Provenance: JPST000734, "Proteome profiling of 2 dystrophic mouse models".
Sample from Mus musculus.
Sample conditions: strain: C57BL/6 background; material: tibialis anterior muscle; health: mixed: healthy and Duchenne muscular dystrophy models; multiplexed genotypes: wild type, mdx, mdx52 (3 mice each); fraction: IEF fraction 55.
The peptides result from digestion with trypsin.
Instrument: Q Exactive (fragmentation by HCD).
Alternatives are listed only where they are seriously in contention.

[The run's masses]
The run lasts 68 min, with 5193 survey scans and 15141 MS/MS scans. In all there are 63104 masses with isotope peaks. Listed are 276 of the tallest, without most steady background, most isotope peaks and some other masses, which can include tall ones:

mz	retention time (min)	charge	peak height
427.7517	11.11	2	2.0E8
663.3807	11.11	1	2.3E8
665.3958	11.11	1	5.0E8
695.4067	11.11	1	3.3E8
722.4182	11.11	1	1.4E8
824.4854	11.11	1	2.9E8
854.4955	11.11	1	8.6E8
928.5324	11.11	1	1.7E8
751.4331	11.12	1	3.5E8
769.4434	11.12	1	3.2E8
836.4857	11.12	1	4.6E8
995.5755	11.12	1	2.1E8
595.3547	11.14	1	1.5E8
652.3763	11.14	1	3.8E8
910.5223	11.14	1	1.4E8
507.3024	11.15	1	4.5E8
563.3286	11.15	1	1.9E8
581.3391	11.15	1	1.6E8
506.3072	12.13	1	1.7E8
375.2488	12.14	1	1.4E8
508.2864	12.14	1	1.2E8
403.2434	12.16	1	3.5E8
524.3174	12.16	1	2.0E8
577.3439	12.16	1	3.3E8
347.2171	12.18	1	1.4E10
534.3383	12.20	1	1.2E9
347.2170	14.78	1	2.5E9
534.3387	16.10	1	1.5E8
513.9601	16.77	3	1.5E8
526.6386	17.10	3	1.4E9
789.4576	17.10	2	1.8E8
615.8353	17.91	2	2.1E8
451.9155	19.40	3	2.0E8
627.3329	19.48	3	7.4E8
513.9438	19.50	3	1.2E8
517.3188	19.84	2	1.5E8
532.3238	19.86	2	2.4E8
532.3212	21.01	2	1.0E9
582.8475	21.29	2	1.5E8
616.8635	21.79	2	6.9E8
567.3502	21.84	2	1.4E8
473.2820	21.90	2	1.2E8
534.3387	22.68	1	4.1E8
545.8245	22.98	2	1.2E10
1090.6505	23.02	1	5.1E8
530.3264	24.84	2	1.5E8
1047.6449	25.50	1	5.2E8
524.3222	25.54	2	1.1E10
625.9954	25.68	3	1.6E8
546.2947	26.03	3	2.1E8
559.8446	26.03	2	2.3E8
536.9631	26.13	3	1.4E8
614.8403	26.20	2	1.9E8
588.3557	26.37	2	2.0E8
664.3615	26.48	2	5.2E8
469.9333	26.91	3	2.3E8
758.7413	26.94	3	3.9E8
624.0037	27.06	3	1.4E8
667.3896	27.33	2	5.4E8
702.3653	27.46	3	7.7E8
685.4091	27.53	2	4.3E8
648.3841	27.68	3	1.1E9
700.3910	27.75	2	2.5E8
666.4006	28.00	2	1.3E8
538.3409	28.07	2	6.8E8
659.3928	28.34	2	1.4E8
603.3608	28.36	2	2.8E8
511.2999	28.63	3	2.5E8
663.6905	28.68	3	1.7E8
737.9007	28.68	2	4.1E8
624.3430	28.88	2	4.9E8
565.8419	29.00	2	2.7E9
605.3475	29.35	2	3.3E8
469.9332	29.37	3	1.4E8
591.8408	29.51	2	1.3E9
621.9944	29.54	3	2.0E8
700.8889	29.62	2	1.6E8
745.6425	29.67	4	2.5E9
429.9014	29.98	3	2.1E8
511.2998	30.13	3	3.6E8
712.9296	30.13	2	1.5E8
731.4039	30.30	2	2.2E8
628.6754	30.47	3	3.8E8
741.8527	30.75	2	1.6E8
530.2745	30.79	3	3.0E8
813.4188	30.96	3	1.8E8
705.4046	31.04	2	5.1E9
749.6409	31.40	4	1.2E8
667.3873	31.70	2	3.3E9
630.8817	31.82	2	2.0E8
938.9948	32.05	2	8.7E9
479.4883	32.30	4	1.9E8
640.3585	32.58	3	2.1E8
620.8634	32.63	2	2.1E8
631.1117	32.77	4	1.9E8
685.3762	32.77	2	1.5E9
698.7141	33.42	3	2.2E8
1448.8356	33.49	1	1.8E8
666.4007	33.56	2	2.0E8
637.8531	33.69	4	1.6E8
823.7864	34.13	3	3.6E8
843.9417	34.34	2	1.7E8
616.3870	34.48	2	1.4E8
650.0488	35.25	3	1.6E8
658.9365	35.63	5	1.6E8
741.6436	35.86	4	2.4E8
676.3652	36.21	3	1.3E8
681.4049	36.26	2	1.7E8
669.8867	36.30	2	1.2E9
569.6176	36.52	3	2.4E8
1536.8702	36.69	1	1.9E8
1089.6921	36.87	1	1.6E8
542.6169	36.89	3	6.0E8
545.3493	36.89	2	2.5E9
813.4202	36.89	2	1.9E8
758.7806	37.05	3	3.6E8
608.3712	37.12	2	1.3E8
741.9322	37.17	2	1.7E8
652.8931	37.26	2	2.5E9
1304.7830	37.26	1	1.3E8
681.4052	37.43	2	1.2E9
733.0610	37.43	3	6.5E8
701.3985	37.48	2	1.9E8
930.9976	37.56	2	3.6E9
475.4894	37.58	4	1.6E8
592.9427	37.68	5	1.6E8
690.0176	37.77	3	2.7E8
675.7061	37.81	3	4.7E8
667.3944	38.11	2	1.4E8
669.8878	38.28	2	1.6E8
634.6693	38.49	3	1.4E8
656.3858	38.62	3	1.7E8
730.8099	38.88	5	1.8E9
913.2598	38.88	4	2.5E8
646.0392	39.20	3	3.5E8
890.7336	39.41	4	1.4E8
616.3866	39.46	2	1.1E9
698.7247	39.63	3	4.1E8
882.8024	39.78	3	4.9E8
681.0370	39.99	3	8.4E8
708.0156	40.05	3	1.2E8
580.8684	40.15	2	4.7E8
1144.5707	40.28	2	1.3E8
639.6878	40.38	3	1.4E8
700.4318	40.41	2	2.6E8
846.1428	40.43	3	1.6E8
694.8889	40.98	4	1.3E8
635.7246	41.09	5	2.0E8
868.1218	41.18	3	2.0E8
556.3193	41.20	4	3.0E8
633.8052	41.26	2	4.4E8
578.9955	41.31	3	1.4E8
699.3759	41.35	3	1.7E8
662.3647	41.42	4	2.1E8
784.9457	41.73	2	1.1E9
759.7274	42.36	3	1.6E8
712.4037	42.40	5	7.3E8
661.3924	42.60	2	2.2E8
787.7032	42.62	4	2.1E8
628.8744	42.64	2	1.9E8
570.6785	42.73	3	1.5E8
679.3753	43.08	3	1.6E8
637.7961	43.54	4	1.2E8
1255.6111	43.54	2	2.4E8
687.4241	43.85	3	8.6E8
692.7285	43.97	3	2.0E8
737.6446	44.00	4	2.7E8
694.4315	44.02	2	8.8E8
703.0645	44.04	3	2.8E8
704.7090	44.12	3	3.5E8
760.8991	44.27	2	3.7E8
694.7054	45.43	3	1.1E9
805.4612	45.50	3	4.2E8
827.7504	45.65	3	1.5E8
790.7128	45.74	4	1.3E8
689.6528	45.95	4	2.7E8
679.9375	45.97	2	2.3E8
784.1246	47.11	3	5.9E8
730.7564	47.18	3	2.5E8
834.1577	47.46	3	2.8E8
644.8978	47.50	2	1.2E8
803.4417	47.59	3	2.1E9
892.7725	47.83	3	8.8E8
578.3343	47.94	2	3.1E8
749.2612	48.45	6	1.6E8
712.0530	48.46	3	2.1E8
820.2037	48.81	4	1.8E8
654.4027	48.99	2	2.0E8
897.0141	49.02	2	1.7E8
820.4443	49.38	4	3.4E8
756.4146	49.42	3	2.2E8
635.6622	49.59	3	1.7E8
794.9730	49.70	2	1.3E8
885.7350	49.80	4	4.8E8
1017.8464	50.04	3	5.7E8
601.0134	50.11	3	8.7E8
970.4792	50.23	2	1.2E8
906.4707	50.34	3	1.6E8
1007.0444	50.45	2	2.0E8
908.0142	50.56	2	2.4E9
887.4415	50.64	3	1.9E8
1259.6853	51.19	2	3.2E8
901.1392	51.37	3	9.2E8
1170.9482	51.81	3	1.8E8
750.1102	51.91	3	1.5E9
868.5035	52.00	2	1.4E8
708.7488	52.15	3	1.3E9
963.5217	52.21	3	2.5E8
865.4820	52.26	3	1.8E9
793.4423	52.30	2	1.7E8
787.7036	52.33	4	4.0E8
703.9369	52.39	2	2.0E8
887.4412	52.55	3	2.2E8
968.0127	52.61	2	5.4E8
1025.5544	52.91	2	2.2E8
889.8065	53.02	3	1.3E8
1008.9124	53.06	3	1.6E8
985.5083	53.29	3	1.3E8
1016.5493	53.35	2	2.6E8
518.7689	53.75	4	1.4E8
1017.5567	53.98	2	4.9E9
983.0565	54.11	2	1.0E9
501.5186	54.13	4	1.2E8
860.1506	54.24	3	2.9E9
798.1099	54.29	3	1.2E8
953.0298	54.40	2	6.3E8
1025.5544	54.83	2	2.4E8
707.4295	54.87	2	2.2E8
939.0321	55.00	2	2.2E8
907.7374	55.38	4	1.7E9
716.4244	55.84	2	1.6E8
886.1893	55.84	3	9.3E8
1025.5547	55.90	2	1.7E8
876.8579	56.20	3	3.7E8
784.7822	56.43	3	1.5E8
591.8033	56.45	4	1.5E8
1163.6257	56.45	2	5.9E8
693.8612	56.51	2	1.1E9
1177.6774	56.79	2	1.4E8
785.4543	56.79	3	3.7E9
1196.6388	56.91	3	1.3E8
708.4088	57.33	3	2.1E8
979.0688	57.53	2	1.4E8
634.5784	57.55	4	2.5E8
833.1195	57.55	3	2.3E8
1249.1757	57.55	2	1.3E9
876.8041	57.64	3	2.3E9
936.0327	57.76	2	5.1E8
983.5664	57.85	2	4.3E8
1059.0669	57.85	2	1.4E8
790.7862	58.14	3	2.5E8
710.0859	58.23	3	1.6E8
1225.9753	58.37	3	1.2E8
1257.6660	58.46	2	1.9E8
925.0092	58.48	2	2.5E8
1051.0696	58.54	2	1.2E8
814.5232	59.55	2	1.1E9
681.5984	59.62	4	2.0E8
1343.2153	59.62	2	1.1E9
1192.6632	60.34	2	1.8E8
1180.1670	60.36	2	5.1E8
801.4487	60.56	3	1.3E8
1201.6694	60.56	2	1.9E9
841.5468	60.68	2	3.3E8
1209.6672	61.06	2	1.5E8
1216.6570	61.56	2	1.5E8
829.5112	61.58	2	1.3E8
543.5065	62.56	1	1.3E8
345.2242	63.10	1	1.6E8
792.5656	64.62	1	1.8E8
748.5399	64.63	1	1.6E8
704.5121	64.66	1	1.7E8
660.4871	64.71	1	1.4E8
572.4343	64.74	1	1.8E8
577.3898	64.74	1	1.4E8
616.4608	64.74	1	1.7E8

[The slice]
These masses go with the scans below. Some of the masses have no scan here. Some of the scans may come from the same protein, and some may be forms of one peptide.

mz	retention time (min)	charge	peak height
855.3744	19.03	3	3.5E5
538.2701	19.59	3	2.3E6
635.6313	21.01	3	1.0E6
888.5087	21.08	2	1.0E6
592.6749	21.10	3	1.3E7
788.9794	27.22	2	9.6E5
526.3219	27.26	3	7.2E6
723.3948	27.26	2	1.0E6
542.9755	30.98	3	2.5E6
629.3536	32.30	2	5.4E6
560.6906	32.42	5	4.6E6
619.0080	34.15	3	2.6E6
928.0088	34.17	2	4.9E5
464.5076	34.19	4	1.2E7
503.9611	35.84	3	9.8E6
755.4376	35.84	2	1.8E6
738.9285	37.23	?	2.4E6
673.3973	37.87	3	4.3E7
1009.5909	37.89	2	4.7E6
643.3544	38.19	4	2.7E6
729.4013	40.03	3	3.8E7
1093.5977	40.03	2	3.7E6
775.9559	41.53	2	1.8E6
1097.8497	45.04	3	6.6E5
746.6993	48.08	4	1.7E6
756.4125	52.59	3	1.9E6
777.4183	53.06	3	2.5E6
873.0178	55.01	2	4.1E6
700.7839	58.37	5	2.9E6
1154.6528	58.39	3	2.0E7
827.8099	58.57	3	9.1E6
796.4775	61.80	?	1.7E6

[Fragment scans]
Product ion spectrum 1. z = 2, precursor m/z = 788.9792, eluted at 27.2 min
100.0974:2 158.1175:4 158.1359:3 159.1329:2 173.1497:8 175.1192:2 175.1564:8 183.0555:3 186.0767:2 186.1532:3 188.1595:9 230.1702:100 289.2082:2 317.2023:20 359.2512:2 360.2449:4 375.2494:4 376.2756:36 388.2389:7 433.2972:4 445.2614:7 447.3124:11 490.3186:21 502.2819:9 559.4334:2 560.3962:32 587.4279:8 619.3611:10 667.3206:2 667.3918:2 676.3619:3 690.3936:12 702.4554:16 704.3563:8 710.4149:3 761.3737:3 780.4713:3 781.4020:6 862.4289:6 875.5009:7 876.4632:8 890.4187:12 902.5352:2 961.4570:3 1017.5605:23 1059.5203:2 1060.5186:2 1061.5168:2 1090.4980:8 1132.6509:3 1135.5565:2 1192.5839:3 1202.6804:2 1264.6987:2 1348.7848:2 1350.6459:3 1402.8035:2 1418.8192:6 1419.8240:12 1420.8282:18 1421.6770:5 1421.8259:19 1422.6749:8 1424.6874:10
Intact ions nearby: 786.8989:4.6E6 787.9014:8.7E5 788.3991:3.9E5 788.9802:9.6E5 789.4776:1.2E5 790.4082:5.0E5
Best candidate: (+229.16)-K(+229.16)DEADLAK(+229.16)
Confidence: very high, 98%
Protein: ATP-dependent RNA helicase DHX29 (Dhx29, Q6PGC1)
Fragment matches:
  230.1702 cleaved tag
  359.2512 y1-NH3
  376.2756 y1
  447.3124 y2
  559.4334 a1
  560.3962 y3
  587.4279 b1
  702.4554 b2
  780.4713 prec-NH3++
  875.5009 y6
  902.5352 b4
  1017.5605 b5

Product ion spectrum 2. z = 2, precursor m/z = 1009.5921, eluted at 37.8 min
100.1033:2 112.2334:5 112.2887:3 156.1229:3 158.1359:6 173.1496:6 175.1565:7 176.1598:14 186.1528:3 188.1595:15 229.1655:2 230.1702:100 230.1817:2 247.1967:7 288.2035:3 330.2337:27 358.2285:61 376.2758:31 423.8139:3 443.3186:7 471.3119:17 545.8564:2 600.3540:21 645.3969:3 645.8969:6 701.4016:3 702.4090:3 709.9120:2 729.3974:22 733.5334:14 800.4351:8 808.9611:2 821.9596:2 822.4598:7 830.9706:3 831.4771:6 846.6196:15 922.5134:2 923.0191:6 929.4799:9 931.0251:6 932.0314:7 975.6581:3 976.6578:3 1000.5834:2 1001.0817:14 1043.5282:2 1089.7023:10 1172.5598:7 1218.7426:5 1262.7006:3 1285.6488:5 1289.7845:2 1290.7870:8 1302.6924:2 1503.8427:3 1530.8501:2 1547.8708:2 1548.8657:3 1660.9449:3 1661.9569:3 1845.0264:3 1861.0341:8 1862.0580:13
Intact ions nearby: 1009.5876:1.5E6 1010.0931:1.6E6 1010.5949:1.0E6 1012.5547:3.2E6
Best candidate: (+229.16)-QLEEAENELK(+229.16)K(+229.16)
Confidence: very high, 99%
Protein: a variant or close relative of Laminin subunit gamma-1 (Lamc1, P02468)
Fragment matches:
  230.1702 cleaved tag
  330.2337 a1
  358.2285 b1
  376.2758 y1
  443.3186 a2
  471.3119 b2
  600.3540 b3
  645.3969 y7++
  701.4016 y8-NH3++
  709.9120 y8++
  729.3974 b4
  733.5334 y2
  800.4351 b5
  821.9596 b10++
  822.4598 y10-NH3++
  830.9706 y10++
  846.6196 y3
  929.4799 b6
  975.6581 y4
  976.6578 y4 iso1
  1000.5834 prec-H2O++
  1001.0817 prec-NH3++
  1043.5282 b7
  1089.7023 y5
  1172.5598 b8
  1218.7426 y6
  1285.6488 b9
  1289.7845 y7
  1530.8501 y9-NH3
  1547.8708 y9
  1548.8657 y9 iso1
  1660.9449 y10
  1661.9569 y10 iso1

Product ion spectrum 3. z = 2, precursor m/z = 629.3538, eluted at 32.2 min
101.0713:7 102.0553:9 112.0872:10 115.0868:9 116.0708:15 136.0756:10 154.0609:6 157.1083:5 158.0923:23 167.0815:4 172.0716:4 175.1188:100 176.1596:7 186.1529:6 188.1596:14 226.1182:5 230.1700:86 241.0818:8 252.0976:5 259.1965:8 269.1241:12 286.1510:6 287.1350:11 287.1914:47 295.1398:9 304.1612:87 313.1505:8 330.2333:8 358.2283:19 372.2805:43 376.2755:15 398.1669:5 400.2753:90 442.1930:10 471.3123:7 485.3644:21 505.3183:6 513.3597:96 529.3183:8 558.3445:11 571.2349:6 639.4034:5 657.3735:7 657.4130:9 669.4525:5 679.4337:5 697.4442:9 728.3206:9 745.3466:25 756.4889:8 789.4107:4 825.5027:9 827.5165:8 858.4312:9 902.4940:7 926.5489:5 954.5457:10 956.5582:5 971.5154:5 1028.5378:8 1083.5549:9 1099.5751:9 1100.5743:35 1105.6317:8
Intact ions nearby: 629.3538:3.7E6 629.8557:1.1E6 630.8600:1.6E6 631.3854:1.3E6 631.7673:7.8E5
Best candidate: (+229.16)-GLLPSQEER
Confidence: very high, 99%
Protein: Tetratricopeptide repeat protein 9A (Ttc9, Q3V038)
Fragment matches:
  101.0713 immonium Q
  102.0553 immonium E
  112.0872 immonium R-NH3
  157.1083 y1-H2O
  158.0923 y1-NH3
  175.1188 y1
  230.1700 cleaved tag
  259.1965 a1
  286.1510 y2-H2O
  287.1350 y2-NH3
  287.1914 b1
  295.1398 internal-PSQ-H2O
  304.1612 y2
  313.1505 internal-PSQ
  372.2805 a2
  400.2753 b2
  442.1930 internal-PSQE
  485.3644 a3
  513.3597 b3
  571.2349 internal-PSQEE
  669.4525 a5
  679.4337 b5-H2O
  697.4442 b5
  728.3206 y6-NH3
  745.3466 y6
  825.5027 b6
  858.4312 y7
  926.5489 a7
  954.5457 b7
  971.5154 y8

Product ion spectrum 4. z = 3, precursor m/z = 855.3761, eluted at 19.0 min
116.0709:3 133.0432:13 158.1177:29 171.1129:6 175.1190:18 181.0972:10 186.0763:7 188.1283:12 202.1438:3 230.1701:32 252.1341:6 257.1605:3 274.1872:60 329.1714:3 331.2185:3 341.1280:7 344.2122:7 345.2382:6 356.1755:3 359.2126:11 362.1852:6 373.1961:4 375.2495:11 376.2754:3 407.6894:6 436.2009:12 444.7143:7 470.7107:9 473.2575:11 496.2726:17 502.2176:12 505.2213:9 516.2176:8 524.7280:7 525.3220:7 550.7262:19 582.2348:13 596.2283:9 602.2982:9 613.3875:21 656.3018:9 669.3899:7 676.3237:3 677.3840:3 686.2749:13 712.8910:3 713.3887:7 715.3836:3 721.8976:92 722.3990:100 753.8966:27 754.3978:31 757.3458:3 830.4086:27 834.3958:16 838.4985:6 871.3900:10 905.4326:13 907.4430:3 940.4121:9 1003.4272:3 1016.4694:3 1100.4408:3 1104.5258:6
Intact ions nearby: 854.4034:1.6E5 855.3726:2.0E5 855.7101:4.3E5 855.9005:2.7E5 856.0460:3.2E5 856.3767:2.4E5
Best candidate: (+229.16)-EHC(+57.02)TGGC(+57.02)C(+57.02)PTAAQAGTGQ(+0.98)TDVR
Confidence: high, 90%
Protein: Tenascin XB (Tnxb, A0A5F8MPH8)
Fragment matches:
  133.0432 immonium C(cam)
  175.1190 y1
  230.1701 cleaved tag
  257.1605 y2-NH3
  274.1872 y2
  331.2185 a1
  359.2126 b1
  407.6894 b5++
  436.2009 b6++
  496.2726 b2
  516.2176 b7++
  596.2283 b8++
  656.3018 b3
  676.3237 y6
  686.2749 b10-H2O++
  757.3458 b4
  834.3958 y8
  871.3900 b6
  905.4326 y9
  1016.4694 y10-NH3
  1104.5258 y11

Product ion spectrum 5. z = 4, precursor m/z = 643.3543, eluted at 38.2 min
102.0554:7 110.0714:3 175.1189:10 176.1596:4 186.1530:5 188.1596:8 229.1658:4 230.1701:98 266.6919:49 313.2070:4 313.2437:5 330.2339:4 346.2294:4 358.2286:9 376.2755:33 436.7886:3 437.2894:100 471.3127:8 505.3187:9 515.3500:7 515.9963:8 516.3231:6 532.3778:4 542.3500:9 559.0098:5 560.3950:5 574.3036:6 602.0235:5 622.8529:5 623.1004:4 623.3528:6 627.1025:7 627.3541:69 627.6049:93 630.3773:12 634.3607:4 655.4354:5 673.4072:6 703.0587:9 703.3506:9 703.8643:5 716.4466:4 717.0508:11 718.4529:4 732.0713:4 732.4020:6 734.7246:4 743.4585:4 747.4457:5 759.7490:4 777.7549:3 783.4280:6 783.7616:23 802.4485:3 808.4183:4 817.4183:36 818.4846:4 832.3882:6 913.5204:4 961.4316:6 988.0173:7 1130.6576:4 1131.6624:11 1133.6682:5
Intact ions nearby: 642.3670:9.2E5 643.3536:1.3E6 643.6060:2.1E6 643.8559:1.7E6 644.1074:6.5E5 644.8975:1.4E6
Best candidate: (+229.16)-M(+15.99)SSSEEESK(+229.16)IDLLDRK(+229.16)
Confidence: very high, 99%
Protein: Tyrosine--tRNA ligase, cytoplasmic (Yars1, Q91WQ3)
Fragment matches:
  102.0554 immonium E
  230.1701 cleaved tag
  266.6919 y2++
  376.2755 y1
  437.2894 y5++
  515.3500 y2-NH3
  515.9963 y9+++
  532.3778 y2
  559.0098 y10+++
  574.3036 b4-CH4SO
  602.0235 y11+++
  627.3541 prec-CH4SO++++
  627.6049 prec-CH4SO++++ iso1
  630.3773 y3-NH3
  673.4072 internal-SK(+229.16)ID
  703.0587 y14+++
  703.3506 b5-CH4SO
  732.0713 y15+++
  732.4020 y15+++ iso1
  743.4585 y4-NH3
  832.3882 b6-CH4SO
  961.4316 b7-CH4SO

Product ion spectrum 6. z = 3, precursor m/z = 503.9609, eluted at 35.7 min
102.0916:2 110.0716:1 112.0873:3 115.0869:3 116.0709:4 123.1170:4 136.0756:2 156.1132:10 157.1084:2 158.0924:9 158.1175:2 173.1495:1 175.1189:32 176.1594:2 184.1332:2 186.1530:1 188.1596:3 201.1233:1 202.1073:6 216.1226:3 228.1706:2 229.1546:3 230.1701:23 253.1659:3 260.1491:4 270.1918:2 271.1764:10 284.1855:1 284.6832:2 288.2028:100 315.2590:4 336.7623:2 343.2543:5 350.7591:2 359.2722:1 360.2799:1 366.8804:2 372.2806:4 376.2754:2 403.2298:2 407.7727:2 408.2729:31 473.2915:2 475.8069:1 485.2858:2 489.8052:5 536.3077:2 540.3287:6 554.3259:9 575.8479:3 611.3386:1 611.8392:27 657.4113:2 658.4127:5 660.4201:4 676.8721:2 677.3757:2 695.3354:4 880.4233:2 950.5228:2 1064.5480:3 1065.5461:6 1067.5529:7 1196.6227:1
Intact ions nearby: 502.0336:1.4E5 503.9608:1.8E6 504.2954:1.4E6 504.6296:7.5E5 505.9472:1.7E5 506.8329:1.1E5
Best candidate: (+229.16)-LK(+229.16)DYEDLR
Confidence: very high, 99%
Protein: Laminin subunit gamma-1 (Lamc1, P02468)
Fragment matches:
  112.0873 immonium R-NH3
  136.0756 immonium Y
  157.1084 y1-H2O
  158.0924 y1-NH3
  175.1189 y1
  230.1701 cleaved tag
  270.1918 y2-H2O
  271.1764 y2-NH3
  288.2028 y2
  315.2590 a1
  343.2543 b1
  350.7591 b2++
  403.2298 y3
  408.2729 b3++
  473.2915 internal-K(+229.16)D
  489.8052 b4++
  554.3259 b5++
  611.8392 b6++
  695.3354 y5

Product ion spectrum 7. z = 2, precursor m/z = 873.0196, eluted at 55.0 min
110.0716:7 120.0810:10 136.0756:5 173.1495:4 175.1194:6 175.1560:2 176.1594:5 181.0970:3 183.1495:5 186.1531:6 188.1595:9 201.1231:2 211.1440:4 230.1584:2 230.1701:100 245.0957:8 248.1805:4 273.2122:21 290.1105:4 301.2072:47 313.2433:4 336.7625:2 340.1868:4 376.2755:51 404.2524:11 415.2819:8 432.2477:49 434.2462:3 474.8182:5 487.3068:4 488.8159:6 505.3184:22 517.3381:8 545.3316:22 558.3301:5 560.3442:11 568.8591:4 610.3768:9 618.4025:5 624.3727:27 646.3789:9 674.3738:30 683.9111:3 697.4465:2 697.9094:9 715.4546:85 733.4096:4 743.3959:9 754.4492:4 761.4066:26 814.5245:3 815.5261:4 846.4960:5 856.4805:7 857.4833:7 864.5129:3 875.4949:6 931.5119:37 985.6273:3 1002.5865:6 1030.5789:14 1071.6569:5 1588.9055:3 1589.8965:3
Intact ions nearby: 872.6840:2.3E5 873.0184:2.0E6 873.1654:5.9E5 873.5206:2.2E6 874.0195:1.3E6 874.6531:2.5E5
Best candidate: (+229.16)-AMLESIGVPLEK(+229.16)
Confidence: very high, 99%
Protein: Tyrosine--tRNA ligase, cytoplasmic (Yars1, Q91WQ3)
Fragment matches:
  183.1495 internal-PL-CO
  201.1231 internal-SI
  211.1440 internal-PL
  230.1701 cleaved tag
  273.2122 a1
  301.2072 b1
  340.1868 internal-PLE
  376.2755 y1
  404.2524 a2
  432.2477 b2
  487.3068 y2-H2O
  505.3184 y2
  517.3381 a3
  545.3316 b3
  618.4025 y3
  646.3789 a4
  674.3738 b4
  697.4465 y4-H2O
  715.4546 y4
  733.4096 a5
  743.3959 b5-H2O
  761.4066 b5
  814.5245 y5
  856.4805 b6-H2O
  931.5119 b7
  1002.5865 a8
  1030.5789 b8
  1071.6569 y8

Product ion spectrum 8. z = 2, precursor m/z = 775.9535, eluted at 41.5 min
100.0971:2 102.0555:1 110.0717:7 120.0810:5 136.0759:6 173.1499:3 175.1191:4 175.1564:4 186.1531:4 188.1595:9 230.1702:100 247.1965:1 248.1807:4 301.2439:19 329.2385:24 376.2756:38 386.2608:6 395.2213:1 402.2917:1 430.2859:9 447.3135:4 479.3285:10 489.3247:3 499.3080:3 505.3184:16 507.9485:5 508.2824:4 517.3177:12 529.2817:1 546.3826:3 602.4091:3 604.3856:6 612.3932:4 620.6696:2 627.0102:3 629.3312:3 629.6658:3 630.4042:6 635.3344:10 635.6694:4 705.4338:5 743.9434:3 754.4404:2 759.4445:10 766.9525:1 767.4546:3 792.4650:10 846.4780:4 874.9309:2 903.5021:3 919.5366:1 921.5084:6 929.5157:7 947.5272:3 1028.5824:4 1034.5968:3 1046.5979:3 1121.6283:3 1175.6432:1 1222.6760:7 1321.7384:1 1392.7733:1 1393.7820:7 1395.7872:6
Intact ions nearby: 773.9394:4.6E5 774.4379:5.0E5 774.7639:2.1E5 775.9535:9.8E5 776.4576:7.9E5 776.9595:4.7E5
Best candidate: (+229.16)-VTSLESTVEK(+229.16)
Confidence: very high, 99%
Protein: C-type lectin domain family 10 member A (Clec10a, P49300)
Fragment matches:
  102.0555 immonium E
  230.1702 cleaved tag
  301.2439 a1
  329.2385 b1
  376.2756 y1
  402.2917 a2
  430.2859 b2
  489.3247 a3
  499.3080 b3-H2O
  505.3184 y2
  517.3177 b3
  602.4091 a4
  604.3856 y3
  612.3932 b4-H2O
  630.4042 b4
  705.4338 y4
  759.4445 b5
  766.9525 prec-H2O++
  767.4546 prec-H2O++ iso1
  792.4650 y5
  846.4780 b6
  903.5021 y6-H2O
  921.5084 y6
  929.5157 b7-H2O
  947.5272 b7
  1028.5824 b8-H2O
  1034.5968 y7
  1046.5979 b8
  1121.6283 y8
  1175.6432 b9
  1222.6760 y9

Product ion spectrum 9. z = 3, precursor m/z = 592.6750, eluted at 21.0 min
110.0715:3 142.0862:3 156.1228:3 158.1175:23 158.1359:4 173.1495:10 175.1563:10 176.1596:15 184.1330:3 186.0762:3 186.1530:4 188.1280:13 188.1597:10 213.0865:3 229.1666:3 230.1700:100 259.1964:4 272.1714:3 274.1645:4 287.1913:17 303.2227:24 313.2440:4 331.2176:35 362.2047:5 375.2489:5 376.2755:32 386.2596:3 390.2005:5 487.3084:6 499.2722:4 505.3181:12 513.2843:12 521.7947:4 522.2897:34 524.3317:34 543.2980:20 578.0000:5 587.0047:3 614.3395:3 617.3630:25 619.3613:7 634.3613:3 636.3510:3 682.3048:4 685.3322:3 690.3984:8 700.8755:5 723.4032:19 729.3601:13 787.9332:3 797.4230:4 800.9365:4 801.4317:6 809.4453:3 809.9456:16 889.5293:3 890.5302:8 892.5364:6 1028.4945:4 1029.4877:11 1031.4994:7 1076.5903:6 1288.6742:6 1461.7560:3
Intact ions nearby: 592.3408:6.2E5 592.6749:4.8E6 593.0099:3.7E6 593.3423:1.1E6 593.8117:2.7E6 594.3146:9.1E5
Best candidate: (+229.16)-TPDADK(+229.16)ANEK(+229.16)
Confidence: very high, 99%
Protein: Heat shock protein 105 kDa (Hsph1, Q61699)
Fragment matches:
  230.1700 cleaved tag
  303.2227 a1
  331.2176 b1
  376.2755 y1
  487.3084 y2-H2O
  505.3181 y2
  524.3317 y5++
  543.2980 b3
  587.0047 prec-NH3+++
  614.3395 b4
  617.3630 y7++
  619.3613 y3
  636.3510 b8++
  690.3984 y4
  700.8755 b9++
  723.4032 y9++
  729.3601 b5

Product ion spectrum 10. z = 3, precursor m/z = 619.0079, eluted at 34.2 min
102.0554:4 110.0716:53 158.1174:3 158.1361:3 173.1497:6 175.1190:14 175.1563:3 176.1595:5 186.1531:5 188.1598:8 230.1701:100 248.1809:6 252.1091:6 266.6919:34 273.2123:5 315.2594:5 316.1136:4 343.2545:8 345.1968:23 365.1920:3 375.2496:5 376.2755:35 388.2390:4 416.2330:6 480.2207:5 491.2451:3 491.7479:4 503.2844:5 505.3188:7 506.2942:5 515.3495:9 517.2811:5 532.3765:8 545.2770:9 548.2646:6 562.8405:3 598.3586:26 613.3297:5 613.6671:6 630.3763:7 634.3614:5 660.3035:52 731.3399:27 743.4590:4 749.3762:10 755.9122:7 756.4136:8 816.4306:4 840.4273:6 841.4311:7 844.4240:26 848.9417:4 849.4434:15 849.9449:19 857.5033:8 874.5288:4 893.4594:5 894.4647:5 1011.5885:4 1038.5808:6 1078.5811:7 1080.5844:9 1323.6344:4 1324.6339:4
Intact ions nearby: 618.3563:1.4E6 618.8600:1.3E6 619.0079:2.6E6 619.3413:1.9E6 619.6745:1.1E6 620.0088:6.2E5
Best candidate: (+229.16)-DAEDALHNLDRK(+229.16)
Confidence: very high, 99%
Protein: Serine/arginine-rich splicing factor 10 (Srsf10, Q9R0U0)
Fragment matches:
  102.0554 immonium E
  110.0716 immonium H
  230.1701 cleaved tag
  252.1091 internal-HN
  266.6919 y2++
  316.1136 internal-AED
  345.1968 b1
  365.1920 internal-LHN
  376.2755 y1
  388.2390 a2
  416.2330 b2
  480.2207 internal-HNLD
  491.2451 b7++
  491.7479 b7++ iso1
  506.2942 y6++
  515.3495 y2-NH3
  517.2811 a3
  532.3765 y2
  545.2770 b3
  548.2646 b8++
  562.8405 y7++
  598.3586 y8++
  613.3297 prec-NH3+++
  613.6671 prec-NH3+++ iso1
  630.3763 y3-NH3
  660.3035 b4
  731.3399 b5
  743.4590 y4-NH3
  755.9122 y11++
  756.4136 y11++ iso1
  816.4306 a6
  844.4240 b6
  857.5033 y5-NH3
  874.5288 y5
  1011.5885 y6
  1323.6344 b10
  1324.6339 b10 iso1

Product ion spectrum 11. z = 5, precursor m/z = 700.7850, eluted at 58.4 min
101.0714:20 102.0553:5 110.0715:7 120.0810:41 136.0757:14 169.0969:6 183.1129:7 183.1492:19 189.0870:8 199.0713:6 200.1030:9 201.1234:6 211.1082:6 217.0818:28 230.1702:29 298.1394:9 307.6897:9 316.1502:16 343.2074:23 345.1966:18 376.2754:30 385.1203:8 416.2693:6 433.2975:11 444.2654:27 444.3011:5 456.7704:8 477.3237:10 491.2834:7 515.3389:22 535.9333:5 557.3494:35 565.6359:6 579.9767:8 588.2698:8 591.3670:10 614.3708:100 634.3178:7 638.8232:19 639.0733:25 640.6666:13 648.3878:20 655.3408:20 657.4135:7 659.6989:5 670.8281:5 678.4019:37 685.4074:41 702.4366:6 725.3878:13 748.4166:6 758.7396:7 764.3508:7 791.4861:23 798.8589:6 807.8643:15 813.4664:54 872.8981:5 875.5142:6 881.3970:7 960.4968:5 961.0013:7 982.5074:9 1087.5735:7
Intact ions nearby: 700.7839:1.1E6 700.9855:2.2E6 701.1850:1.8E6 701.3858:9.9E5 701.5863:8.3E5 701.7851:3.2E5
Best candidate: (+229.16)-DVLGAQVSEVVPLPEHGVSVVFVNLGNTK(+229.16) + a potassium ion in place of a proton (+37.956 Da) (site open)
Confidence: low, 40%
Protein: Methylmalonyl-CoA epimerase, mitochondrial (Mcee, Q9D1I5), if the peptide is right
Fragment matches:
  101.0714 immonium Q
  102.0553 immonium E
  110.0715 immonium H
  120.0810 immonium F
  189.0870 internal-SE-CO
  199.0713 internal-SE-H2O
  200.1030 internal-AQ
  217.0818 internal-SE
  230.1702 cleaved tag
  298.1394 internal-VSE-H2O
  316.1502 internal-VSE
  345.1966 b1
  376.2754 y1
  416.2693 a2
  444.2654 b2
  477.3237 y2
  557.3494 b3
  591.3670 y3
  614.3708 b4
  648.3878 y4
  655.3408 y16+++
  657.4135 a5
  685.4074 b5
  725.3878 y18+++
  813.4664 b6
  875.5142 y6
  960.4968 b16-H2O++
  961.0013 b16-H2O++ iso1
  982.5074 y16++
  1087.5735 y18++

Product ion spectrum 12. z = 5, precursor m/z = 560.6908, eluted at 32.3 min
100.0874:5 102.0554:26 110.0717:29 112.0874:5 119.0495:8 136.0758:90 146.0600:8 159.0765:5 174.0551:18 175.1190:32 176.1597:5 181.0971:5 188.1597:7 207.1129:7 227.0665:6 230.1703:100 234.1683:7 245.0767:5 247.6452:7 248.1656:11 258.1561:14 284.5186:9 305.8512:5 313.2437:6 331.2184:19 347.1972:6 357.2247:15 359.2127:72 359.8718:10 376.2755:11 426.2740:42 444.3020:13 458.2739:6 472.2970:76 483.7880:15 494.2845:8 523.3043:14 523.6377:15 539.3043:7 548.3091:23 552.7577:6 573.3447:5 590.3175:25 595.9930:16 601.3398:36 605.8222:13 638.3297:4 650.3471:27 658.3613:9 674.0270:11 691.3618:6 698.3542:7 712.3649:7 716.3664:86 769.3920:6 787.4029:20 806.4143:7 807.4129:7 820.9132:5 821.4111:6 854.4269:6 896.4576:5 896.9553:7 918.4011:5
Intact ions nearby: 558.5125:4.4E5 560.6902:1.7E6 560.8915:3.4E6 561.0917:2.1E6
Best candidate: (+229.16)-ELEDAYW(+31.99)K(+229.16)DEDK(+229.16)HVM(+15.99)R
Confidence: high, 85%
Protein: Coiled-coil domain-containing protein 124 (Ccdc124, Q9D8X2)
Fragment matches:
  102.0554 immonium E
  110.0717 immonium H
  112.0874 immonium R-NH3
  136.0758 immonium Y
  175.1190 y1
  227.0665 internal-ED-H2O
  230.1703 cleaved tag
  245.0767 internal-ED
  258.1561 y2-CH4SO
  305.8512 y5+++
  331.2184 a1
  357.2247 y3-CH4SO
  359.2127 b1
  426.2740 y5-CH4SO++
  444.3020 a2
  458.2739 y5++
  472.2970 b2
  494.2845 y4-CH4SO
  573.3447 a3
  601.3398 b3
  691.3618 internal-W(+31.99)K(+229.16)D
  698.3542 b4-H2O
  716.3664 b4
  769.3920 b5-H2O
  787.4029 b5
  820.9132 b9++
  821.4111 b9++ iso1
  854.4269 internal-YW(+31.99)K(+229.16)D

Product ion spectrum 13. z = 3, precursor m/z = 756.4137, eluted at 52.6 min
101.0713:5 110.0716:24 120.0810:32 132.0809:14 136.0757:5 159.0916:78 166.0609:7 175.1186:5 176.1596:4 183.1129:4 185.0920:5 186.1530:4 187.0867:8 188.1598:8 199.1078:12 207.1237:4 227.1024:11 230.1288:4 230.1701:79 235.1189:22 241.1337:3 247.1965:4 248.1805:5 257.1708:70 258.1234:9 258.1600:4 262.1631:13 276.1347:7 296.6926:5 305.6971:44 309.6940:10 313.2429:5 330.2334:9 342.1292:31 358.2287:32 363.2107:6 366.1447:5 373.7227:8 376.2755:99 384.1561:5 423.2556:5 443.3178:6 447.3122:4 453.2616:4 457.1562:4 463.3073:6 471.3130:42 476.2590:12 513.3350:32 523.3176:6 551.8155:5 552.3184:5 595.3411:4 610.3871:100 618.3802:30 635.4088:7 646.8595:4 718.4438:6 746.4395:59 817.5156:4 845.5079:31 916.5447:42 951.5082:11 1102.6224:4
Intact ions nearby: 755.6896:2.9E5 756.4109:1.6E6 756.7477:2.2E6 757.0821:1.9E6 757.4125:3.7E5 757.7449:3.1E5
Best candidate: (+229.16)-QIFQVAWVDPEDPHK(+229.16)
Confidence: very high, 99%
Protein: Acetyl-CoA carboxylase 2 (Acacb, E9Q4Z2)
Fragment matches:
  101.0713 immonium Q
  110.0716 immonium H
  120.0810 immonium F
  159.0916 immonium W
  199.1078 internal-PE-CO
  207.1237 internal-PH-CO
  227.1024 internal-PE
  230.1288 internal-AW-CO
  230.1701 cleaved tag
  235.1189 internal-PH
  257.1708 y2++
  258.1234 internal-AW
  276.1347 internal-FQ
  305.6971 y3++
  330.2334 a1
  342.1292 internal-DPE
  358.2287 b1
  363.2107 y4++
  376.2755 y1
  443.3178 a2
  457.1562 internal-DPED
  471.3130 b2
  476.2590 y6++
  513.3350 y2
  610.3871 y3
  618.3802 b3
  718.4438 a4
  746.4395 b4
  817.5156 a5
  845.5079 b5
  916.5447 b6
  951.5082 y6
  1102.6224 b7

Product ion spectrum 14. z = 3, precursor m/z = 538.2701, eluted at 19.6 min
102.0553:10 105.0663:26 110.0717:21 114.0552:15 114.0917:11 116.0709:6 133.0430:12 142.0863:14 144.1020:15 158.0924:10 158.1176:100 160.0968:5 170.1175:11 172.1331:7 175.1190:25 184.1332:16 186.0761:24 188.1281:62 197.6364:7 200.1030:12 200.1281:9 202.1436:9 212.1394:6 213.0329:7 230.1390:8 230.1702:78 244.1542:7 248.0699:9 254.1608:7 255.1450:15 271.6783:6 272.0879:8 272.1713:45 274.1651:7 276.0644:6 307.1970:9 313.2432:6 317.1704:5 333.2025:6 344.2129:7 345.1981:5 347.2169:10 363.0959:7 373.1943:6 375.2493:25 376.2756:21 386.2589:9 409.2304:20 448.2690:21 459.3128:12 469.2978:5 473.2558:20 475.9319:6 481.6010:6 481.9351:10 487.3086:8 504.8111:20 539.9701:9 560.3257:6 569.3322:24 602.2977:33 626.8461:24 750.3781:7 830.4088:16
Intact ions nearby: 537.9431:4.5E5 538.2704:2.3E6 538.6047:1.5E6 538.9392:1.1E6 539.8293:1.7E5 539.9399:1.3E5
Best candidate: (+42.01)-ASC(+57.02)DEIK(+229.16)EHPR
Confidence: very high, 99%
Protein: Septin-10 (Septin10, Q8C650)
Fragment matches:
  102.0553 immonium E
  110.0717 immonium H
  114.0552 b1
  133.0430 immonium C(cam)
  158.0924 y1-NH3
  175.1190 y1
  230.1702 cleaved tag
  254.1608 y2-H2O
  255.1450 y2-NH3
  272.1713 y2
  363.0959 internal-SC(+57.02)D
  409.2304 y3
  448.2690 y5++
  504.8111 y6++
  560.3257 y7-H2O++
  569.3322 y7++
  626.8461 y8++
  750.3781 y10++

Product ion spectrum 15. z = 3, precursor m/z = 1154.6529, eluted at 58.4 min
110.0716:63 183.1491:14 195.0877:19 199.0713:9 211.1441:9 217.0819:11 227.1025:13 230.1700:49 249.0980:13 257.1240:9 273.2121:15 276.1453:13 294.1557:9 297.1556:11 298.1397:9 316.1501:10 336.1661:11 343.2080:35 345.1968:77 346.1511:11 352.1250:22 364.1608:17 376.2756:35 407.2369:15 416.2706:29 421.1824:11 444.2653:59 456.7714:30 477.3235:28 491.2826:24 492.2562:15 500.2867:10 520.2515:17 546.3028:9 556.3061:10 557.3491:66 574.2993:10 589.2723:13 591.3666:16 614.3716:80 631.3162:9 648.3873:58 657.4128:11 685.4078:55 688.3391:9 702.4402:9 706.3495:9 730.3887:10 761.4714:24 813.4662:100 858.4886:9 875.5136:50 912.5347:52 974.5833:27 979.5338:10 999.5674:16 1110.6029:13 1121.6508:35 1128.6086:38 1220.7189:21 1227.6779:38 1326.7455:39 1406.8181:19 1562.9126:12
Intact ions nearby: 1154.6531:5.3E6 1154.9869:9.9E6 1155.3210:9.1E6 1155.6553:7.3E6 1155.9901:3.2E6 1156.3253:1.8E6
Best candidate: (+229.16)-DVLGAQVSEVVPLPEHGVSVVFVNLGNTK(+229.16)
Confidence: very high, 99%
Protein: Methylmalonyl-CoA epimerase, mitochondrial (Mcee, Q9D1I5)
Fragment matches:
  110.0716 immonium H
  183.1491 internal-PL-CO
  195.0877 internal-HG
  199.0713 internal-SE-H2O
  211.1441 internal-PL
  217.0819 internal-SE
  227.1025 internal-PE
  230.1700 cleaved tag
  257.1240 internal-GAQ
  294.1557 internal-HGV
  298.1397 internal-VSE-H2O
  316.1501 internal-VSE
  345.1968 b1
  346.1511 internal-PEH-H2O
  364.1608 internal-PEH
  376.2756 y1
  416.2706 a2
  421.1824 internal-PEHG
  444.2653 b2
  477.3235 y2
  520.2515 internal-PEHGV
  557.3491 b3
  574.2993 internal-PLPEH
  591.3666 y3
  614.3716 b4
  631.3162 internal-PLPEHG
  648.3873 y4
  657.4128 a5
  685.4078 b5
  761.4714 y5
  813.4662 b6
  858.4886 y6-NH3
  875.5136 y6
  912.5347 b7
  974.5833 y7
  999.5674 b8
  1110.6029 b9-H2O
  1121.6508 y8
  1128.6086 b9
  1220.7189 y9
  1227.6779 b10
  1326.7455 b11
  1406.8181 y11
  1562.9126 y13

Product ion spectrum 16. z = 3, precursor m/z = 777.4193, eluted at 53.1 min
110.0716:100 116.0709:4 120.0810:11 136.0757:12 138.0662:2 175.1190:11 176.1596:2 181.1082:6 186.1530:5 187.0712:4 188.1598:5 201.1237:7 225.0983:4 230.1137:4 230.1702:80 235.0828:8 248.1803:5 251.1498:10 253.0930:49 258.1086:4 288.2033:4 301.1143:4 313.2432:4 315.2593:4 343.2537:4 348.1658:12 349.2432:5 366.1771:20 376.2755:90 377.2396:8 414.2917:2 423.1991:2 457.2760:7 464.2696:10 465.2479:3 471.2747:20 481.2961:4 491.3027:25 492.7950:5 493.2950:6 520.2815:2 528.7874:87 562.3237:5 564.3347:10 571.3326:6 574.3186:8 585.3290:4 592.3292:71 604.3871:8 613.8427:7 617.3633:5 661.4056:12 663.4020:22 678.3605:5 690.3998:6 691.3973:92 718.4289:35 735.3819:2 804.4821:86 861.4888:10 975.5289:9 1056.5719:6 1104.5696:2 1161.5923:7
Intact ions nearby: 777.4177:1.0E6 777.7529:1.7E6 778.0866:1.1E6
Best candidate: (+229.16)-FSQVLHDIGENE(+14.02)GGIDK(+229.16)
Confidence: high, 90%
Protein: 1,4-alpha-glucan-branching enzyme (Gbe1, Q9D6Y9)
Fragment matches:
  110.0716 immonium H
  120.0810 immonium F
  187.0712 internal-GE
  225.0983 internal-HD-CO
  230.1137 internal-NE(+14.02)-CO
  230.1702 cleaved tag
  251.1498 internal-LH
  253.0930 internal-HD
  258.1086 internal-NE(+14.02)
  301.1143 internal-GEN
  349.2432 a1
  366.1771 internal-LHD
  376.2755 y1
  377.2396 b1
  423.1991 internal-HDIG
  464.2696 b2
  465.2479 internal-VLHD
  471.2747 b6++
  491.3027 y2
  528.7874 b7++
  564.3347 a3
  574.3186 b3-H2O
  585.3290 b8++
  592.3292 b3
  604.3871 y3
  613.8427 b9++
  661.4056 y4
  663.4020 a4
  678.3605 b10++
  691.3973 b4
  718.4289 y5
  735.3819 b11++
  804.4821 b5
  861.4888 y6
  975.5289 y7
  1056.5719 b7
  1104.5696 y8
  1161.5923 y9

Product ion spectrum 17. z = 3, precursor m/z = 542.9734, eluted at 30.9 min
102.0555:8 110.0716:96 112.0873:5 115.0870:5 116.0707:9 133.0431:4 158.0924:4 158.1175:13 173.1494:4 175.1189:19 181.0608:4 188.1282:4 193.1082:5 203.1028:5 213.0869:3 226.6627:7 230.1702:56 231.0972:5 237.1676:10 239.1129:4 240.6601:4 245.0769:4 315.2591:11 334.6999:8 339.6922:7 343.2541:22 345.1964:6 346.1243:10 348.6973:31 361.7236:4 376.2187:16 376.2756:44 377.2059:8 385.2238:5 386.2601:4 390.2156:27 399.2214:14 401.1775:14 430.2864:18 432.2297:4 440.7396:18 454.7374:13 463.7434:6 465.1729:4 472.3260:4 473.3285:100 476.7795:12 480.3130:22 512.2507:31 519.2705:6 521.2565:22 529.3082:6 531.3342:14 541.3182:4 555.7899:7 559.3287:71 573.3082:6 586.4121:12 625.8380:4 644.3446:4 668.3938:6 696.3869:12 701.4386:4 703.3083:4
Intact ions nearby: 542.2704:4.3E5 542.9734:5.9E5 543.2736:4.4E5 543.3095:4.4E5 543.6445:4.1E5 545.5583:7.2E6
Best candidate: (+229.16)-LSEHTEDLPK(+229.16)
Confidence: very high, 99%
Protein: Negative elongation factor A (Nelfa, Q8BG30)
Fragment matches:
  102.0555 immonium E
  110.0716 immonium H
  203.1028 internal-TE-CO
  213.0869 internal-TE-H2O
  230.1702 cleaved tag
  231.0972 internal-TE
  237.1676 y2++
  239.1129 internal-HT
  245.0769 internal-ED
  315.2591 a1
  339.6922 b4-H2O++
  343.2541 b1
  346.1243 internal-TED
  348.6973 b4++
  376.2756 y1
  390.2156 b5-H2O++
  399.2214 b5++
  430.2864 b2
  454.7374 b6-H2O++
  463.7434 b6++
  473.3285 y2
  512.2507 b7-H2O++
  521.2565 b7++
  531.3342 a3
  541.3182 b3-H2O
  559.3287 b3
  586.4121 y3
  668.3938 a4
  696.3869 b4
  701.4386 y4

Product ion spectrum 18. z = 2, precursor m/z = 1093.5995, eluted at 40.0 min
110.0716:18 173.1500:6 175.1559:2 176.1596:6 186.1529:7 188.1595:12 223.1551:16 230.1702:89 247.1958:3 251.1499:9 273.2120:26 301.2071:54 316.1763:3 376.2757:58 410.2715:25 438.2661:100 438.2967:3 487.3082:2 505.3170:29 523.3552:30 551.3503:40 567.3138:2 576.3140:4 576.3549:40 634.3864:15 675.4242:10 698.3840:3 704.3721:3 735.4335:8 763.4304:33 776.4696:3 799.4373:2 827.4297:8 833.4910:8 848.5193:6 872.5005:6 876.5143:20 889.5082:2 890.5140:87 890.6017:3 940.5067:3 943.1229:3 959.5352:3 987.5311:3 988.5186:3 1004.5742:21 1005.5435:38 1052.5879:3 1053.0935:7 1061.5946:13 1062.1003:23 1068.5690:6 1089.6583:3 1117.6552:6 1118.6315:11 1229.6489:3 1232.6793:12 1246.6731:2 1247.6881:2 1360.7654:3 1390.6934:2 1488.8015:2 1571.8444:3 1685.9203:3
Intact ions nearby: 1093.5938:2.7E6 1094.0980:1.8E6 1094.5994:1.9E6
Best candidate: (+229.16)-AHIM(+15.99)EIQLN(+0.98)GGTVAEK(+229.16)
Confidence: very high, 99%
Protein: Large ribosomal subunit protein uL3-like (Rpl3l, E9PWZ3)
Fragment matches:
  110.0716 immonium H
  223.1551 internal-HI-CO
  230.1702 cleaved tag
  251.1499 internal-HI
  273.2120 a1
  301.2071 b1
  376.2757 y1
  410.2715 a2
  438.2661 b2
  487.3082 y2-H2O
  505.3170 y2
  523.3552 a3
  551.3503 b3
  576.3549 y3
  634.3864 b4-CH4SO
  675.4242 y4
  698.3840 b4
  763.4304 b5-CH4SO
  776.4696 y5
  799.4373 a5
  827.4297 b5
  833.4910 y6
  872.5005 y7-H2O
  876.5143 b6-CH4SO
  890.5140 y7
  940.5067 b6
  987.5311 y8-H2O
  988.5186 y8-NH3
  1004.5742 b7-CH4SO
  1005.5435 y8
  1061.5946 prec-CH4SO++
  1062.1003 prec-CH4SO++ iso1
  1068.5690 b7
  1117.6552 b8-CH4SO
  1118.6315 y9
  1229.6489 y10-NH3
  1232.6793 b9-CH4SO
  1246.6731 y10
  1488.8015 y12
  1571.8444 y13-CH4SO

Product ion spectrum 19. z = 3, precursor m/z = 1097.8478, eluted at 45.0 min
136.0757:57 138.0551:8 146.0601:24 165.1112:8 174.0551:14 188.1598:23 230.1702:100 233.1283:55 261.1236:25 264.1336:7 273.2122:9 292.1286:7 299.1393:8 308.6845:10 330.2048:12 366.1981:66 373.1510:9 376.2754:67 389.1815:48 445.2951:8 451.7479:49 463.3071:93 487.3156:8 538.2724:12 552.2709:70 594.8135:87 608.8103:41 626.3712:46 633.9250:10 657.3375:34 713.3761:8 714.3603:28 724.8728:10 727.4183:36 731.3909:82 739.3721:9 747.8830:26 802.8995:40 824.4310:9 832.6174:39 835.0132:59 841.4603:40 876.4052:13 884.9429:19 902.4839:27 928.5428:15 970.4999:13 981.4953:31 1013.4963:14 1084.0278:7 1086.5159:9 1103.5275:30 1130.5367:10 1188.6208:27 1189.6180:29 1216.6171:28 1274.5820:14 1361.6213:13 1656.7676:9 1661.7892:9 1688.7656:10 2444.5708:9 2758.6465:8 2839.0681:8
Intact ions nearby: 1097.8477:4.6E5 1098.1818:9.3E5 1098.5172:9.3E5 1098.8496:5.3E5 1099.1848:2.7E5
Best candidate: (+229.16)-TREDGPW(+31.99)IPYQYYSGSC(+57.02)ENTYSK(+229.16)
Confidence: high, 85%
Protein: Laminin subunit gamma-1 (Lamc1, P02468)
Fragment matches:
  136.0757 immonium Y
  230.1702 cleaved tag
  233.1283 internal-PY-CO
  261.1236 internal-PY
  264.1336 internal-YQ-CO
  292.1286 internal-YQ
  308.6845 b3++
  366.1981 b4++
  373.1510 internal-GPW(+31.99)
  376.2754 y1
  389.1815 internal-PYQ
  445.2951 y2-H2O
  463.3071 y2
  487.3156 b2
  552.2709 b7++
  608.8103 b8++
  626.3712 y3
  657.3375 b9++
  713.3761 b4-H2O
  714.3603 b4-NH3
  727.4183 y4
  731.3909 b4
  802.8995 b11++
  824.4310 y5-NH3
  841.4603 y5
  970.4999 y6
  1103.5275 b7
  1130.5367 y7
  1188.6208 a8
  1189.6180 a8 iso1
  1216.6171 b8
  1274.5820 y9
  1361.6213 y10

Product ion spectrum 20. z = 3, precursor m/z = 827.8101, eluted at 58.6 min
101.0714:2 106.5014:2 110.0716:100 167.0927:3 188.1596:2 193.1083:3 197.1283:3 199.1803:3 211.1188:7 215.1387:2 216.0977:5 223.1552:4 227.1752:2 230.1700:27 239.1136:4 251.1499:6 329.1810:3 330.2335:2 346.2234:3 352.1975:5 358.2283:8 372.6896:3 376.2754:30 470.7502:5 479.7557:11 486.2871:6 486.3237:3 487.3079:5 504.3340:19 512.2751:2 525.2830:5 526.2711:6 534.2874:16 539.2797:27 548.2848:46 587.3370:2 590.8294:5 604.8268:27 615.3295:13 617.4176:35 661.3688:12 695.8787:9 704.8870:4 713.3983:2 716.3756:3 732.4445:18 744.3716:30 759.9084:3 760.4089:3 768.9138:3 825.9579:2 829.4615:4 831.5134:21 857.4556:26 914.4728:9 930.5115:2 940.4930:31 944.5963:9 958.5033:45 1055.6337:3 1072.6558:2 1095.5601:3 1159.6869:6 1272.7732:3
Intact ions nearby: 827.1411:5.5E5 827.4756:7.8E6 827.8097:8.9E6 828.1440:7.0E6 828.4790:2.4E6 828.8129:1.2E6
Best candidate: (+229.16)-QQEEITHLLSQIVDLQK(+229.16) via the M+1 peak
Confidence: very high, 99%
Protein: Trafficking kinesin-binding protein 1 (Trak1, Q6PD31)
Fragment matches:
  101.0714 immonium Q
  110.0716 immonium H
  197.1283 internal-IT-H2O
  199.1803 internal-LL-CO
  211.1188 internal-TH-CO
  215.1387 internal-IT
  216.0977 internal-SQ
  223.1552 internal-HL-CO
  227.1752 internal-LL
  230.1700 cleaved tag
  239.1136 internal-TH
  251.1499 internal-HL
  329.1810 internal-LSQ
  330.2335 a1
  352.1975 internal-ITH
  358.2283 b1
  376.2754 y1
  486.2871 b2
  486.3237 y2-H2O
  487.3079 y2-NH3
  504.3340 y2
  539.2797 b7-H2O++
  548.2848 b7++
  587.3370 a3
  604.8268 b8++
  615.3295 b3
  617.4176 y3
  661.3688 b9++
  695.8787 b10-H2O++
  704.8870 b10++
  716.3756 a4
  732.4445 y4
  744.3716 b4
  759.9084 b11-H2O++
  760.4089 b11-H2O++ iso1
  768.9138 b11++
  829.4615 a5
  831.5134 y5
  857.4556 b5
  930.5115 a6
  940.4930 b6-H2O
  944.5963 y6
  958.5033 b6
  1055.6337 y7-NH3
  1072.6558 y7
  1095.5601 b7
  1159.6869 y8
  1272.7732 y9

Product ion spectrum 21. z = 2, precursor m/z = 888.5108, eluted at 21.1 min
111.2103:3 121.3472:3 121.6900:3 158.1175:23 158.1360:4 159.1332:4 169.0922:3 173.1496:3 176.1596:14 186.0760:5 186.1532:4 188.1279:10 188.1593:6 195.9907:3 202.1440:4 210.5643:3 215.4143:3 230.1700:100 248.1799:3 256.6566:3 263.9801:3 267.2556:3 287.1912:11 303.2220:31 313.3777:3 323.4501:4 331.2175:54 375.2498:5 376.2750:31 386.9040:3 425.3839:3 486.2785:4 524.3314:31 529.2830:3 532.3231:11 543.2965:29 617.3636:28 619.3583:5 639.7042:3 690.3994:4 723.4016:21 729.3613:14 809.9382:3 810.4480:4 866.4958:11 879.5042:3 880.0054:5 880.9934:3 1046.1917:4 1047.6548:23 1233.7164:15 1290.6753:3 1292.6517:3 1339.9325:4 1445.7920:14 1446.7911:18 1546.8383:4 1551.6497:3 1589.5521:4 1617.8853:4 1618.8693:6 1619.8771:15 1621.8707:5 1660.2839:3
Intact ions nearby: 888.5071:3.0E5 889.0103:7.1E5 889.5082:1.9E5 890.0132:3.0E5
The same neutral mass as scan 9, in a different charge state and at about the same time. Recurring here: scan 9's b3, b5, y1, y3, y4, y5++, y7++ and y9++.
Best candidate: (+229.16)-TPDADK(+229.16)ANEK(+229.16)
Confidence: very high, 98%
Protein: Heat shock protein 105 kDa (Hsph1, Q61699)
Fragment matches:
  230.1700 cleaved tag
  303.2220 a1
  331.2175 b1
  376.2750 y1
  524.3314 y5++
  543.2965 b3
  617.3636 y7++
  619.3583 y3
  690.3994 y4
  723.4016 y9++
  729.3613 b5
  879.5042 prec-H2O++
  880.0054 prec-H2O++ iso1
  1047.6548 y5
  1233.7164 y7
  1445.7920 y9
  1446.7911 y9 iso1

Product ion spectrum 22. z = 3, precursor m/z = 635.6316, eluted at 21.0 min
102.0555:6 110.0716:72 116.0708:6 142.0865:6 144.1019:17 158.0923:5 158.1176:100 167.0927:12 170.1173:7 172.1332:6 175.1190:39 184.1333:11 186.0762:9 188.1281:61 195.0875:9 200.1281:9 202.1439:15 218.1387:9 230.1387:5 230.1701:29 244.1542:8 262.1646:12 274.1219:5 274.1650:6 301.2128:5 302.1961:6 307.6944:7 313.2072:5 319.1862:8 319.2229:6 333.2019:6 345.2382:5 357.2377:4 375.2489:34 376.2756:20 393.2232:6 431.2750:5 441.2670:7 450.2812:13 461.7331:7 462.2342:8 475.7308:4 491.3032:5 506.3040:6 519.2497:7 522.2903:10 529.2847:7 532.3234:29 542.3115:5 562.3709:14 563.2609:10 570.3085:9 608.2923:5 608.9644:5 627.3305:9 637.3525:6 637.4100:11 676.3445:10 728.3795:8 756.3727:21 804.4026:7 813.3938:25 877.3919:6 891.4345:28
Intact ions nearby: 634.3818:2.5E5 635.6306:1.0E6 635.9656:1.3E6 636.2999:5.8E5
Best candidate: (+229.16)-M(+15.99)QEGEGHSQLC(+57.02)LDR
Confidence: high, 90%
Protein: General transcription factor 3C polypeptide 2 (Gtf3c2, Q8BL74)
Fragment matches:
  102.0555 immonium E
  110.0716 immonium H
  158.0923 y1-NH3
  175.1190 y1
  230.1701 cleaved tag
  441.2670 b2-CH4SO
  563.2609 y4
  570.3085 b3-CH4SO
  627.3305 b4-CH4SO
  676.3445 y5
  756.3727 b5-CH4SO
  804.4026 y6
  813.3938 b6-CH4SO
  877.3919 b6
  891.4345 y7

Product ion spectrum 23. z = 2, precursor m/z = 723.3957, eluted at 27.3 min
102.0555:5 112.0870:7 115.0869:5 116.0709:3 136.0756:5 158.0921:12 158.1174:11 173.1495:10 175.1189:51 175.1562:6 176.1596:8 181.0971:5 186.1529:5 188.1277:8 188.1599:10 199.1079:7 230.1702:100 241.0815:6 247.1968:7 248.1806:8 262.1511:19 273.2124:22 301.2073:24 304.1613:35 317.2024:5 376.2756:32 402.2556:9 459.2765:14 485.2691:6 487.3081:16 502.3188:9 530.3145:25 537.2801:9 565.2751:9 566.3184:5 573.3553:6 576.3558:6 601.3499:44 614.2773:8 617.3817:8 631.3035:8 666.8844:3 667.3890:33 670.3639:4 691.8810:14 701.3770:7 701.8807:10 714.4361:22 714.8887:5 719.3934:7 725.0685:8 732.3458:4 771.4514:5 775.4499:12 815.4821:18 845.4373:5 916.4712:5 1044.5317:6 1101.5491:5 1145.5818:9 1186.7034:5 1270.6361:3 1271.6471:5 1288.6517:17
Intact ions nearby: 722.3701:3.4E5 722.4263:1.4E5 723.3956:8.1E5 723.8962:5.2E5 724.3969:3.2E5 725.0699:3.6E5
Best candidate: (+229.16)-ATGAALTPTEER
Confidence: very high, 99%
Protein: Unconventional myosin-IXb (Myo9b, Q9QY06)
Fragment matches:
  102.0555 immonium E
  112.0870 immonium R-NH3
  158.0921 y1-NH3
  175.1189 y1
  181.0971 internal-TP-H2O
  199.1079 internal-TP
  230.1702 cleaved tag
  273.2124 a1
  301.2073 b1
  304.1613 y2
  402.2556 b2
  459.2765 b3
  502.3188 a4
  530.3145 b4
  573.3553 a5
  601.3499 b5
  614.2773 y5-NH3
  631.3035 y5
  714.4361 b6
  732.3458 y6
  815.4821 b7
  845.4373 y7
  916.4712 y8
  1044.5317 y10
  1145.5818 y11

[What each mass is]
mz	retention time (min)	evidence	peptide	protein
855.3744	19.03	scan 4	(+229.16)-EHC(+57.02)TGGC(+57.02)C(+57.02)PTAAQAGTGQ(+0.98)TDVR	Tnxb
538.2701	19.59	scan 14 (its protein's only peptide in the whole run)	(+42.01)-ASC(+57.02)DEIK(+229.16)EHPR	Septin10 (rests on one peptide)
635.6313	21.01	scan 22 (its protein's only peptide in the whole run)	(+229.16)-M(+15.99)QEGEGHSQLC(+57.02)LDR	Gtf3c2 (rests on one peptide)
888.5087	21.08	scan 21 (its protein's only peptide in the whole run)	(+229.16)-TPDADK(+229.16)ANEK(+229.16)	Hsph1 (rests on one peptide)
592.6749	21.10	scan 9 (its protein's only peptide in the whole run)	(+229.16)-TPDADK(+229.16)ANEK(+229.16)	Hsph1 (rests on one peptide)
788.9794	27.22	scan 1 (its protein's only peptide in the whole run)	(+229.16)-K(+229.16)DEADLAK(+229.16)	Dhx29 (rests on one peptide)
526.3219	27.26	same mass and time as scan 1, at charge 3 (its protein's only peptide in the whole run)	(+229.16)-K(+229.16)DEADLAK(+229.16)	Dhx29 (rests on one peptide)
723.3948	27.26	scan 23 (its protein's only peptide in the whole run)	(+229.16)-ATGAALTPTEER	Myo9b (rests on one peptide)
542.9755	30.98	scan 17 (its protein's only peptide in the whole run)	(+229.16)-LSEHTEDLPK(+229.16)	Nelfa (rests on one peptide)
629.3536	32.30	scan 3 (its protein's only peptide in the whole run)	(+229.16)-GLLPSQEER	Ttc9 (rests on one peptide)
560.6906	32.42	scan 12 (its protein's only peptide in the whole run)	(+229.16)-ELEDAYW(+31.99)K(+229.16)DEDK(+229.16)HVM(+15.99)R	Ccdc124 (rests on one peptide)
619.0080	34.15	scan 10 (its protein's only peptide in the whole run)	(+229.16)-DAEDALHNLDRK(+229.16)	Srsf10 (rests on one peptide)
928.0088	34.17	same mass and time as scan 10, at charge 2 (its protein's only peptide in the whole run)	(+229.16)-DAEDALHNLDRK(+229.16)	Srsf10 (rests on one peptide)
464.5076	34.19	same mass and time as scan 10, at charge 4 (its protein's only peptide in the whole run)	(+229.16)-DAEDALHNLDRK(+229.16)	Srsf10 (rests on one peptide)
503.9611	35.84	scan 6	(+229.16)-LK(+229.16)DYEDLR	Lamc1
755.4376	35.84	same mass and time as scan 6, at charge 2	(+229.16)-LK(+229.16)DYEDLR	Lamc1
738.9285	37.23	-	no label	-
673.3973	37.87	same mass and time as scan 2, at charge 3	(+229.16)-QLEEAENELK(+229.16)K(+229.16)	a variant or close relative of Lamc1
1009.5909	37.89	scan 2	(+229.16)-QLEEAENELK(+229.16)K(+229.16)	a variant or close relative of Lamc1
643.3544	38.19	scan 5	(+229.16)-M(+15.99)SSSEEESK(+229.16)IDLLDRK(+229.16)	Yars1
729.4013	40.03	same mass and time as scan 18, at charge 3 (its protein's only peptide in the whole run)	(+229.16)-AHIM(+15.99)EIQLN(+0.98)GGTVAEK(+229.16)	Rpl3l (rests on one peptide)
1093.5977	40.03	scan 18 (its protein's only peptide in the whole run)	(+229.16)-AHIM(+15.99)EIQLN(+0.98)GGTVAEK(+229.16)	Rpl3l (rests on one peptide)
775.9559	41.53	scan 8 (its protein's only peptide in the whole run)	(+229.16)-VTSLESTVEK(+229.16)	Clec10a (rests on one peptide)
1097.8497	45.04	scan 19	(+229.16)-TREDGPW(+31.99)IPYQYYSGSC(+57.02)ENTYSK(+229.16)	Lamc1
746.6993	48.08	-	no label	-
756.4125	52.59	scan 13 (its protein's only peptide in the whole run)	(+229.16)-QIFQVAWVDPEDPHK(+229.16)	Acacb (rests on one peptide)
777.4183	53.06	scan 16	(+229.16)-FSQVLHDIGENE(+14.02)GGIDK(+229.16)	Gbe1
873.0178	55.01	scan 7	(+229.16)-AMLESIGVPLEK(+229.16)	Yars1
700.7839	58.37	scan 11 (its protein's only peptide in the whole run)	(+229.16)-DVLGAQVSEVVPLPEHGVSVVFVNLGNTK(+229.16), carrying a potassium ion in place of a proton (+37.956 Da) at an undetermined site (only a guess)	Mcee, if the peptide is right (rests on one peptide)
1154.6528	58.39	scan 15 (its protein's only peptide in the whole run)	(+229.16)-DVLGAQVSEVVPLPEHGVSVVFVNLGNTK(+229.16)	Mcee (rests on one peptide)
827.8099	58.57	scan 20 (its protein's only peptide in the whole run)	(+229.16)-QQEEITHLLSQIVDLQK(+229.16) via the M+1 peak	Trak1 (rests on one peptide)
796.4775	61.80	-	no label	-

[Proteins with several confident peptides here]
- Scans 2, 6 and 19: 3 peptides of Laminin subunit gamma-1 (Lamc1, P02468) or of its close relatives.
- Scans 5 and 7: 2 peptides of Tyrosine--tRNA ligase, cytoplasmic (Yars1, Q91WQ3). These scans cover residues 103-114 and 223-238 of its 528 residues.